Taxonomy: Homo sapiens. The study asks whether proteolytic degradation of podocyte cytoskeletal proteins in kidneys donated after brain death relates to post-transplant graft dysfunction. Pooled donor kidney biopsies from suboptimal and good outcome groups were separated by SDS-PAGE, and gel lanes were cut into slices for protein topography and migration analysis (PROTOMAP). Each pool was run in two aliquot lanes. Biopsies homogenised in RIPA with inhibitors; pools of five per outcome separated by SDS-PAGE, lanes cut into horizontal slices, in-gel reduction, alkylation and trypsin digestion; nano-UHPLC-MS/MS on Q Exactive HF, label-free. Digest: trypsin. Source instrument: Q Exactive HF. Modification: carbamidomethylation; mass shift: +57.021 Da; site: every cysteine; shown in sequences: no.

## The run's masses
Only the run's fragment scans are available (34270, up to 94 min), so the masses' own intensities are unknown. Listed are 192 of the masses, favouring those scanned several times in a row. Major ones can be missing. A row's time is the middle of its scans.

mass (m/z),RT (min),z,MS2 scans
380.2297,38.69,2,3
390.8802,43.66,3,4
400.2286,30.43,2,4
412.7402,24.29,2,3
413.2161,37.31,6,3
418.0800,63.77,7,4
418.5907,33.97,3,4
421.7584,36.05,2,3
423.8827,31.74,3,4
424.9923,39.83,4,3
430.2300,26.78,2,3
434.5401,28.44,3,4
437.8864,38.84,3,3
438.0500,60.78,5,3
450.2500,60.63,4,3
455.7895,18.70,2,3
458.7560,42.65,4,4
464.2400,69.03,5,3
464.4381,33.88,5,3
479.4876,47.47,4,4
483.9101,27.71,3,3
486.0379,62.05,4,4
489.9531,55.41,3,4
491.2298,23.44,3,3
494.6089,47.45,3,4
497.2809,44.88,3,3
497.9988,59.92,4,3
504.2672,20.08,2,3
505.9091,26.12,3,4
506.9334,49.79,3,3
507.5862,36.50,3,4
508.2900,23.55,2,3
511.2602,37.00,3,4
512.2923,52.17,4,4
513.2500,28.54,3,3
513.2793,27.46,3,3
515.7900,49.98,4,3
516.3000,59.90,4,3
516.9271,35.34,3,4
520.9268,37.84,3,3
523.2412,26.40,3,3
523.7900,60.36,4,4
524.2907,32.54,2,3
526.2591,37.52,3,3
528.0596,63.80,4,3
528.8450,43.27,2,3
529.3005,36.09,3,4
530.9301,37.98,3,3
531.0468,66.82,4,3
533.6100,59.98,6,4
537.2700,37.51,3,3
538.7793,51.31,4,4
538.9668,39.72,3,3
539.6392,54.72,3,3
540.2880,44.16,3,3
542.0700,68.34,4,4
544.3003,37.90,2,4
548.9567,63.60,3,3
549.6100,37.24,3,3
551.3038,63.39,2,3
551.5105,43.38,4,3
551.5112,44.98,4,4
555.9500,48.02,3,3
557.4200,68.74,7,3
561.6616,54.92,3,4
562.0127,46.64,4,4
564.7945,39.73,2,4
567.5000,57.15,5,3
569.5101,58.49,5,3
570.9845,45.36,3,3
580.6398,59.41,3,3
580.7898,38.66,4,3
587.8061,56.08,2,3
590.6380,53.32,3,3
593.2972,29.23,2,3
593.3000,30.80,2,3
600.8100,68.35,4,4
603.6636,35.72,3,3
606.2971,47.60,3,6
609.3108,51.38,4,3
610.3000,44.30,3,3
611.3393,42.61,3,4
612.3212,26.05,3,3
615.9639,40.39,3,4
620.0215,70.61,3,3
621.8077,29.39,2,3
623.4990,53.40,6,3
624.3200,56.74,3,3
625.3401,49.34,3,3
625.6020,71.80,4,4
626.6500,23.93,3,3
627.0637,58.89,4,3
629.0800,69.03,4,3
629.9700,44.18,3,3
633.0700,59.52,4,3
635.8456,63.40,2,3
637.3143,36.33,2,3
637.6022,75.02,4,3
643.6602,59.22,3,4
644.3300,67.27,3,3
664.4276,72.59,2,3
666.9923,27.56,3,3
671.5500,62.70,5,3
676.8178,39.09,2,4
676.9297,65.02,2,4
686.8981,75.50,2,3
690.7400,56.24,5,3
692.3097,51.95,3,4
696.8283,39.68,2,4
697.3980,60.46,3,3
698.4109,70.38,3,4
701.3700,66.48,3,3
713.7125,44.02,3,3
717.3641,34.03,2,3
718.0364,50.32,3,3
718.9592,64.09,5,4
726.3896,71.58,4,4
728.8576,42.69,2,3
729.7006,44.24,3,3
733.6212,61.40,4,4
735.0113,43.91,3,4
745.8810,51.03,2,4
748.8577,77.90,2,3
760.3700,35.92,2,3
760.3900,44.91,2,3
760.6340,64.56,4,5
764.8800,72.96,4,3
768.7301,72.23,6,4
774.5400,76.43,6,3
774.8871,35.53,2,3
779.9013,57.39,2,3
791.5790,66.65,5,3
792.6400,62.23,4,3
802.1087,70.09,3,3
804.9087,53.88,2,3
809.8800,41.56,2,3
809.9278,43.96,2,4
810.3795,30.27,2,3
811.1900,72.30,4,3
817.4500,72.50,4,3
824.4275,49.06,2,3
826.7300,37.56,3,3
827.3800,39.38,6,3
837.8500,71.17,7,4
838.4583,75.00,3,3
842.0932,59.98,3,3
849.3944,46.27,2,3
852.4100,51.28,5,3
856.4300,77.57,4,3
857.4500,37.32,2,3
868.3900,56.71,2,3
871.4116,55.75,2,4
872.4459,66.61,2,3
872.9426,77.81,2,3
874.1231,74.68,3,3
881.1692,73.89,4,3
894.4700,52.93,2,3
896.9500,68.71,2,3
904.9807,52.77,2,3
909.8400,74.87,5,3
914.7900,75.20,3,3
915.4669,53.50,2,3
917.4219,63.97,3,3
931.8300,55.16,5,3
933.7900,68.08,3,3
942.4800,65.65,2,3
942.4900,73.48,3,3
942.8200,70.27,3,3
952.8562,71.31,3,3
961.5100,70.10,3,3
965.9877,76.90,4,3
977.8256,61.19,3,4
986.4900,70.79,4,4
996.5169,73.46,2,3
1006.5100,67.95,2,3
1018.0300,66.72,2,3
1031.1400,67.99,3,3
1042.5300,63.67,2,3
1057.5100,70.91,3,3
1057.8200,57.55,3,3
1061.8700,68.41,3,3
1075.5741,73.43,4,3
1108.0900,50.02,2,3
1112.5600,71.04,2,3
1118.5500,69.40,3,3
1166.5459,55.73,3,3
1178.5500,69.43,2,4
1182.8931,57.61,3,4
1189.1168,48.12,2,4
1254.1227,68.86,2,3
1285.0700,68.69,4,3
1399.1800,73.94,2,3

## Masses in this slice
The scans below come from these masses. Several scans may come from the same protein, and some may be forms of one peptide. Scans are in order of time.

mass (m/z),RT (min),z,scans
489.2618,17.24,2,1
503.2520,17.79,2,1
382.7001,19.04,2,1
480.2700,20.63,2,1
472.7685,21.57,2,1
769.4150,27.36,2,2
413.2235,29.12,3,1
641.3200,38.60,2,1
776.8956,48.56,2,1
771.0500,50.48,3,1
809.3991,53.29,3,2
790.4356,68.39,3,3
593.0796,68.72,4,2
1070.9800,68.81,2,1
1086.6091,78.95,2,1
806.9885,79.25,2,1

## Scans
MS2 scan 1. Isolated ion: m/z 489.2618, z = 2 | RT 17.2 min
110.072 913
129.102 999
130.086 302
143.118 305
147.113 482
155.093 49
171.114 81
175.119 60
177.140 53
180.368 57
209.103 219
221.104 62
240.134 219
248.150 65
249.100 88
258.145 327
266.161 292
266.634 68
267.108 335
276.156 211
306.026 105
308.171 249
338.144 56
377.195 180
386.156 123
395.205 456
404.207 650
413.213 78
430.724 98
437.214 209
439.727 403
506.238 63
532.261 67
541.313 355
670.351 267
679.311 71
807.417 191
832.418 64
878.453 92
Assignments: y1-H2O = 129.102; H immonium = 110.072; y6++ = 404.207; y1 = 147.113; y6-H2O++ = 395.205; y7++ = 439.727; y4 = 541.313; HE internal = 267.108; y2-H2O = 258.145; a2 = 143.118; y1-NH3 = 130.086; HK internal = 266.161; y5 = 670.351; b3 = 308.171; AH internal = 209.103; y2 = 276.156; b4 = 437.214; y6 = 807.417; y7-H2O++ = 430.724; y7 = 878.453; HE-H2O internal = 249.100; b2 = 171.114; HEHK internal = 532.261; AHE internal = 338.144
Best match: VAHEHKEK - 99%
Protein: Nuclear pore complex protein Nup107 (NUP107, P57740)

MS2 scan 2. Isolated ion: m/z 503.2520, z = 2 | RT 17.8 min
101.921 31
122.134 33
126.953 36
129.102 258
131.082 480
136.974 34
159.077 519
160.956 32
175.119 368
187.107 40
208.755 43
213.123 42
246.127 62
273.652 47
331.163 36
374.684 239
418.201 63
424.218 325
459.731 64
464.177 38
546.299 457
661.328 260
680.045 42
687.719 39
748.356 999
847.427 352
Assignments: y6 = 748.356; b2 = 159.077; a2 = 131.082; y4 = 546.299; y1 = 175.119; y7 = 847.427; y7++ = 424.218; y5 = 661.328; y6++ = 374.684; y8++ = 459.731; y3 = 418.201; y4++ = 273.652; VS internal = 187.107; y5++ = 331.163
Best match: SAVSDKQDR - 99%
Protein: Heat shock 70 kDa protein 4L (HSPA4L, O95757)

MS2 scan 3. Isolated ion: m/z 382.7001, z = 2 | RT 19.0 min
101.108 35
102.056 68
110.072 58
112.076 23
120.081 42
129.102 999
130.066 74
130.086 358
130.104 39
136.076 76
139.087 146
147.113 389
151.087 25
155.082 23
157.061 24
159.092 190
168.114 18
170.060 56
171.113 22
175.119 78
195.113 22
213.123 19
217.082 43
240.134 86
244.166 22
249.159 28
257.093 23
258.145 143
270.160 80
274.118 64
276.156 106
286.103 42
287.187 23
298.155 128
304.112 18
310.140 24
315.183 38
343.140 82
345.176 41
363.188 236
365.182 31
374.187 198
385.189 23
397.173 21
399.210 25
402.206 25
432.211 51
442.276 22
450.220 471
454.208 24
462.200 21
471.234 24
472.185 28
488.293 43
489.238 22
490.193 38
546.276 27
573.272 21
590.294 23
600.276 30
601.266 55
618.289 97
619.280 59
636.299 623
Assignments: y1-H2O = 129.102; y4 = 450.220; y1 = 147.113; y1-NH3 = 130.086; y3 = 363.188; parent-NH3++ = 374.187; y2-H2O = 258.145; b3-NH3 = 298.155; y2 = 276.156; b6 = 618.289; E immonium = 102.056; b6-NH3 = 601.266; y4-H2O = 432.211; SE internal = 217.082; SSE-H2O internal = 286.103; y3-H2O = 345.176; y1-H2O 13C = 130.104; b3 = 315.183; K immonium = 101.108; b6-H2O = 600.276; b4 = 402.206; b5-H2O = 471.234; b4-NH3 = 385.189; a3 = 287.187; b5 = 489.238; SSE internal = 304.112
Best match: ASRSSEK - 90%
Protein: Sphingosine 1-phosphate receptor 1 (S1PR1, P21453)

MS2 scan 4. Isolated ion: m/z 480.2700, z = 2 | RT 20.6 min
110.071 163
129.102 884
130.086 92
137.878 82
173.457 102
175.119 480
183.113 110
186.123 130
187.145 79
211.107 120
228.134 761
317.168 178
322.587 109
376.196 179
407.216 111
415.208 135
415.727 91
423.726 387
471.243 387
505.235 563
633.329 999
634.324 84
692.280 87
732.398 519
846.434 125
Assignments: y5 = 633.329; b2 = 228.134; y4 = 505.235; y6 = 732.398; y1 = 175.119; y7++ = 423.726; y3 = 376.196; y5++ = 317.168; y7-NH3++ = 415.208; y7 = 846.434; b2-NH3 = 211.107
Best match: INVKENSR - 90%
Protein: Heat shock 70 kDa protein 4L (HSPA4L, O95757)

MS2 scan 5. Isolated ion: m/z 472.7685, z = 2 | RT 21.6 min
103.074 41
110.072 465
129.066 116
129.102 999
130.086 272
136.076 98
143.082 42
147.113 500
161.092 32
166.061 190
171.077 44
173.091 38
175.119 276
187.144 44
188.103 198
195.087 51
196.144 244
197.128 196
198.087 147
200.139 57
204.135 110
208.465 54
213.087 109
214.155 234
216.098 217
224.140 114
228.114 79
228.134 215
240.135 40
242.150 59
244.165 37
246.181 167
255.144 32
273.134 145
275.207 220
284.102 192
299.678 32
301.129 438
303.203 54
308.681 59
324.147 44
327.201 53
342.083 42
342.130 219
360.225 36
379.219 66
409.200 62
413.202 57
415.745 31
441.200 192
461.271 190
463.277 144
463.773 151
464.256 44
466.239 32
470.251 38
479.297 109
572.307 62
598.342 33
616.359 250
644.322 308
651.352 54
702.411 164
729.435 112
Assignments: y1-H2O = 129.102; y1 = 147.113; H immonium = 110.072; y1-NH3 = 130.086; y5 = 616.359; y2 = 275.207; b2 = 216.098; a2 = 188.103; b2-H2O = 198.087; y6 = 729.435; y4 = 479.297; y5++ = 308.681; parent-NH3++ = 464.256; HGFK internal = 470.251; b4 = 466.239; y7++ = 415.745
Best match: NTIHGFKK - 99%
Protein: Heat shock 70 kDa protein 4L (HSPA4L, O95757)

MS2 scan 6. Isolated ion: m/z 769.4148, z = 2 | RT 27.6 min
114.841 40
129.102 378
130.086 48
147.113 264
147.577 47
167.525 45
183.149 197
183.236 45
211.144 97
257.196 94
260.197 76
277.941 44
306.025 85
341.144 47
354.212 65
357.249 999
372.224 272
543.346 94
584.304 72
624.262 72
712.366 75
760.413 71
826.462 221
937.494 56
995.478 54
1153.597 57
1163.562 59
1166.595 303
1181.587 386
Assignments: y3 = 357.249; b11 = 1181.587; y1-H2O = 129.102; y11 = 1166.595; b3 = 372.224; y1 = 147.113; y8 = 826.462; PL-CO internal = 183.149; PL internal = 211.144; y5 = 543.346; b2 = 257.196; y2 = 260.197; b6 = 712.366; b5 = 584.304; PDQPAD internal = 624.262; parent-H2O++ = 760.413; b3-H2O = 354.212; b11-H2O = 1163.562; y9-NH3 = 937.494; b9 = 995.478; y1-NH3 = 130.086; PDQ internal = 341.144
Best match: KKDPDQPADSVPLK - 99%
Protein: Cadherin-16 (CDH16, O75309)

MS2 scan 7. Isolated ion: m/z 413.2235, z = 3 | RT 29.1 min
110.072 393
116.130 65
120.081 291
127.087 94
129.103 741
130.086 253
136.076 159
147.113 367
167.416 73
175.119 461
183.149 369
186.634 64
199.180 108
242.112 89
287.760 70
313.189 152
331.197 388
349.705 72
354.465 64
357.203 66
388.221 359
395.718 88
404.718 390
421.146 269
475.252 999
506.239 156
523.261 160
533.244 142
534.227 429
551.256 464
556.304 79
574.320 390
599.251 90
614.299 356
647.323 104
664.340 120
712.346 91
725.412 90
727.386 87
Assignments: y5 = 475.252; y1-H2O = 129.103; b5 = 551.256; b5-NH3 = 534.227; H immonium = 110.072; y6 = 574.320; y3 = 331.197; y1 = 147.113; y4 = 388.221; b4-NH3 = 421.146; y1-NH3 = 130.086; a5 = 523.261; y3-H2O = 313.189; b5-H2O = 533.244; b6 = 664.340; SGP internal = 242.112; y6-H2O = 556.304
Best match: QDHGLIVSGPSK - 99%
Protein: Cadherin-16 (CDH16, O75309)

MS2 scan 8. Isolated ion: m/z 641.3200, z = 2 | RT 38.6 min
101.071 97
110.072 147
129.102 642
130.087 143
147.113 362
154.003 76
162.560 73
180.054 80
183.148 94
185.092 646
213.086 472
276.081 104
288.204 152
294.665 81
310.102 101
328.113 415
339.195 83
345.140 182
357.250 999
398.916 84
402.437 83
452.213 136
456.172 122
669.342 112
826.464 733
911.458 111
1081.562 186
Relative to scan 6, the neutral mass is about 256.19 Da lighter. The peaks in common include scan 6's y1, y3 and y8. Shifted by that mass: that scan's b5 to 328.113 (b3 here), b6 to 456.172 (b4 here).
Assignments: y3 = 357.250; y8 = 826.464; a2 = 185.092; y1-H2O = 129.102; b2 = 213.086; b3 = 328.113; y1 = 147.113; y1-NH3 = 130.087; b4 = 456.172; b3-H2O = 310.102; Q immonium = 101.071
Best match: DPDQPADSVPLK - 90%
Protein: Cadherin-16 (CDH16, O75309)

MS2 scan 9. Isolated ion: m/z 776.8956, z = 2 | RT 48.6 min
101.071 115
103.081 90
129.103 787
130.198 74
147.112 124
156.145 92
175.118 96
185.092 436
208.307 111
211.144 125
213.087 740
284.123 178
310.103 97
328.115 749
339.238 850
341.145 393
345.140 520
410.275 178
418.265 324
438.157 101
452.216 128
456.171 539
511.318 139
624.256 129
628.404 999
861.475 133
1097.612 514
Compared with scan 8, the neutral mass is about 271.15 Da heavier. The peaks in common include scan 8's b2, b3 and b4. Moved by the same mass: that scan's y1 to 418.265 (y4 here), y3 to 628.404 (y6 here), y8 to 1097.612 (y11 here).
Assignments: y6 = 628.404; PLK internal = 339.238; b3 = 328.115; b2 = 213.087; b4 = 456.171; y11 = 1097.612; a2 = 185.092; PDQ internal = 341.145; y4 = 418.265; PAD internal = 284.123; PLKA internal = 410.275; b6 = 624.256; PL internal = 211.144; Q immonium = 101.071; b4-H2O = 438.157; b3-H2O = 310.103
Best match: DPDQPADSVPLKATV - 90%
Protein: Cadherin-16 (CDH16, O75309)

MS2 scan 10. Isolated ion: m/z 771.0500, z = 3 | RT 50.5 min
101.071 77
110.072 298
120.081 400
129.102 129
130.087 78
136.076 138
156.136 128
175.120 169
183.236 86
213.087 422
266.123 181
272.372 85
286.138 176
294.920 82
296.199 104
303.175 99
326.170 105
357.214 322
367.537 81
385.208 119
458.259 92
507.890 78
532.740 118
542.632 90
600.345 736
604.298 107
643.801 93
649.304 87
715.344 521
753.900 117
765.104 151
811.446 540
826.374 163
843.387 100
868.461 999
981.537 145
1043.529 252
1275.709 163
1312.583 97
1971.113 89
Assignments: y8 = 868.461; y5 = 600.345; y7 = 811.446; b2 = 213.087; F immonium = 120.081; H immonium = 110.072; y1 = 175.120; y9 = 981.537; Y immonium = 136.076; b11-H2O++ = 532.740; b3 = 326.170; y2 = 303.175; b13-H2O = 1312.583; Q immonium = 101.071
Best match: PDLASGHGPYSFTLGPNPTVQR - 90%
Protein: Cadherin-16 (CDH16, O75309)

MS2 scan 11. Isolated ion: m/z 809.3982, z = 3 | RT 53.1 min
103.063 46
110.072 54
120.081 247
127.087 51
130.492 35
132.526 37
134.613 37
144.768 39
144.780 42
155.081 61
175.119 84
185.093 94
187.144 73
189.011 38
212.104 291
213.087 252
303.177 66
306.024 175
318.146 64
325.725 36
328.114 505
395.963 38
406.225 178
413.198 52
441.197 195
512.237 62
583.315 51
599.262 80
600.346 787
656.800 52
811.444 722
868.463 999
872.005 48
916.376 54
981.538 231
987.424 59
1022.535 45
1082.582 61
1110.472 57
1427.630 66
Relative to scan 10, the neutral mass is about 115.04 Da heavier. The peaks in common include scan 10's y1, y2, y5, y7, y8 and y9.
Assignments: y8 = 868.463; y5 = 600.346; y7 = 811.444; b3 = 328.114; PN internal = 212.104; b2 = 213.087; F immonium = 120.081; y9 = 981.538; b4 = 441.197; y7++ = 406.225; a2 = 185.093; y1 = 175.119; b6 = 599.262; y2 = 303.177; b14-H2O = 1427.630; GPY internal = 318.146; b5 = 512.237; GP internal = 155.081; y10 = 1082.582; b11 = 1110.472; H immonium = 110.072; y5-NH3 = 583.315; GP-CO internal = 127.087
Best match: DPDLASGHGPYSFTLGPNPTVQR - 99%
Protein: Cadherin-16 (CDH16, O75309)

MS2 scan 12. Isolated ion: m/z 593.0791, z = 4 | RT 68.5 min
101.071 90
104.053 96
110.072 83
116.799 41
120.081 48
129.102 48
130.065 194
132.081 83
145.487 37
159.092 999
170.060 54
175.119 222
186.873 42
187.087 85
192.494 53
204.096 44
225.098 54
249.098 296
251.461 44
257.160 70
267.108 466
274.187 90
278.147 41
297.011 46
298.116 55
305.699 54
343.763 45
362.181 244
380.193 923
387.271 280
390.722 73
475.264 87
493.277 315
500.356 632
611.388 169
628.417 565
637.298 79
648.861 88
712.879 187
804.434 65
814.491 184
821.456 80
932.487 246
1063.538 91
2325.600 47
Assignments: W immonium = 159.092; b3 = 380.193; y4 = 500.356; y5 = 628.417; b2 = 267.108; b4 = 493.277; b2-H2O = 249.098; y3 = 387.271; b3-H2O = 362.181; y1 = 175.119; b13++ = 712.879; y6 = 814.491; y5-NH3 = 611.388; M immonium = 104.053; Q immonium = 101.071; y2 = 274.187; b12++ = 648.861; b4-H2O = 475.264; H immonium = 110.072; y2-NH3 = 257.160; SH internal = 225.098
Best match: EHIIPVVVSHNAQMWQLLVR - 99%
Protein: Cadherin-16 (CDH16, O75309)

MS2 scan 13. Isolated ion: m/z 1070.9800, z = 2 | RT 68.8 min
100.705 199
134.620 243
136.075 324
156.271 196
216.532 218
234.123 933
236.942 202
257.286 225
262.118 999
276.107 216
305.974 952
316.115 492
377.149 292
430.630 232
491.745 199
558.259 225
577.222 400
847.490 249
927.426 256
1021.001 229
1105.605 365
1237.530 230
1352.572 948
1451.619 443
Assignments: b2 = 262.118; y10 = 1352.572; a2 = 234.123; DEA internal = 316.115; b5 = 577.222; Y immonium = 136.075; b3 = 377.149; y7 = 927.426
Best match: NFDEALVDYFCDEFKTK - 90%
Protein: Heat shock 70 kDa protein 4L (HSPA4L, O95757)

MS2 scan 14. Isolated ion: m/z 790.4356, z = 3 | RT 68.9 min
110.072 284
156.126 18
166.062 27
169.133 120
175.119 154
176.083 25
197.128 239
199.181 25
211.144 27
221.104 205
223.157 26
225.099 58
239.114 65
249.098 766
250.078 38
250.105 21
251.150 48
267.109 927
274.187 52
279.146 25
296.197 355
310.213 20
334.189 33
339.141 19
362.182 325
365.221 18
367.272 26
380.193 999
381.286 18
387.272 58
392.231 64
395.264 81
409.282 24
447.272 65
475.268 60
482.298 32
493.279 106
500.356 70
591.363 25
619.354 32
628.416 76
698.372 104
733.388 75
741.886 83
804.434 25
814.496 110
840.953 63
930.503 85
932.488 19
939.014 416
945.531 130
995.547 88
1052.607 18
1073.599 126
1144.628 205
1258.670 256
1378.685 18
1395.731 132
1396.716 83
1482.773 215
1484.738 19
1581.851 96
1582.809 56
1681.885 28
The same neutral mass as scan 12, in a different charge state and at about the same time. Recurring here: scan 12's b3, b4, y1, y2, y3, y4, y5 and y6.
Assignments: b3 = 380.193; b2 = 267.109; b2-H2O = 249.098; y16++ = 939.014; PVV internal = 296.197; b3-H2O = 362.182; H immonium = 110.072; y10 = 1258.670; PV internal = 197.128; y12 = 1482.773; y9 = 1144.628; y1 = 175.119; y11 = 1395.731; y7 = 945.531; y8 = 1073.599; PV-CO internal = 169.133; y6 = 814.496; b4 = 493.279; y11++ = 698.372; y17++ = 995.547; y16-NH3++ = 930.503; y12++ = 741.886; PVVV internal = 395.264; y5 = 628.416; y4 = 500.356; a2 = 239.114; y14++ = 840.953; b4-H2O = 475.268; y3 = 387.272; SH internal = 225.099; y2 = 274.187; HI internal = 251.150; PVVVSH internal = 619.354; PVVVS internal = 482.298; IP internal = 211.144; HI-CO internal = 223.157; IPVV internal = 409.282; IPV internal = 310.213; SHN internal = 339.141
Best match: EHIIPVVVSHNAQMWQLLVR - 99%
Protein: Cadherin-16 (CDH16, O75309)

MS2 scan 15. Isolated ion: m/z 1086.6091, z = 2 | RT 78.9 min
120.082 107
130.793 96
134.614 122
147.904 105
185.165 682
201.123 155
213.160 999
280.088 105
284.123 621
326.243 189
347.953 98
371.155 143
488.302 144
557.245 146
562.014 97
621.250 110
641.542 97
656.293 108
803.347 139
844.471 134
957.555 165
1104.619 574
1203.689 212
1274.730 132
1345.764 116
Assignments: b2 = 213.160; a2 = 185.165; PAD internal = 284.123; y9 = 1104.619; y10 = 1203.689; b3 = 326.243; y8 = 957.555; LS internal = 201.123; y4 = 488.302; SPAD internal = 371.155; y7 = 844.471; y11 = 1274.730; y12 = 1345.764; F immonium = 120.082
Best match: LVLSPADMAAVFINLEDLIK - 90%
Protein: Guanine nucleotide exchange factor VAV2 (VAV2, P52735)

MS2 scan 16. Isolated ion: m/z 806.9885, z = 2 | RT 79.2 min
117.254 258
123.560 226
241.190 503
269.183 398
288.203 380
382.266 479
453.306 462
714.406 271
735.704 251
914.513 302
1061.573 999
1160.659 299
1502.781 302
Assignments: y9 = 1061.573; a2 = 241.190; b3 = 382.266; b4 = 453.306; b2 = 269.183; y2 = 288.203; y8 = 914.513; y10 = 1160.659; y6 = 714.406
Best match: (+42.01)-LLLAVFVTPLTDLR - 40%
Protein: DNA mismatch repair protein Msh2 (MSH2, P43246), if the peptide is right

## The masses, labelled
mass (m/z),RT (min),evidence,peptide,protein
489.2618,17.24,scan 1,VAHEHKEK,NUP107
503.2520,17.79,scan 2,SAVSDKQDR,HSPA4L
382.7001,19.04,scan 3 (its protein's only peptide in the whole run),ASRSSEK,S1PR1 (rests on one peptide)
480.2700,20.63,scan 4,INVKENSR,HSPA4L
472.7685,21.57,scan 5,NTIHGFKK,HSPA4L
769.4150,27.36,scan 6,KKDPDQPADSVPLK,CDH16
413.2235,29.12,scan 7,QDHGLIVSGPSK,CDH16
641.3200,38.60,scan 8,DPDQPADSVPLK,CDH16
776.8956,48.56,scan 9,DPDQPADSVPLKATV,CDH16
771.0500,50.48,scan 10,PDLASGHGPYSFTLGPNPTVQR,CDH16
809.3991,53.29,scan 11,DPDLASGHGPYSFTLGPNPTVQR,CDH16
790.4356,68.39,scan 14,EHIIPVVVSHNAQMWQLLVR,CDH16
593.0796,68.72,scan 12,EHIIPVVVSHNAQMWQLLVR,CDH16
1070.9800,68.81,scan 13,NFDEALVDYFCDEFKTK,HSPA4L
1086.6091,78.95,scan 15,LVLSPADMAAVFINLEDLIK,VAV2
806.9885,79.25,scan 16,(+42.01)-LLLAVFVTPLTDLR (only a guess),"MSH2, if the peptide is right"

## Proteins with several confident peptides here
- Scans 2, 4, 5 and 13: 4 peptides of Heat shock 70 kDa protein 4L (HSPA4L, O95757). These scans cover residues 62-69, 235-251, 254-261 and 559-567 of its 839 residues.
- Scans 6, 7, 8, 9, 10, 11, 12 and 14: 7 peptides of Cadherin-16 (CDH16, O75309). These scans cover residues 680-714, 739-758 and 813-829 of its 829 residues.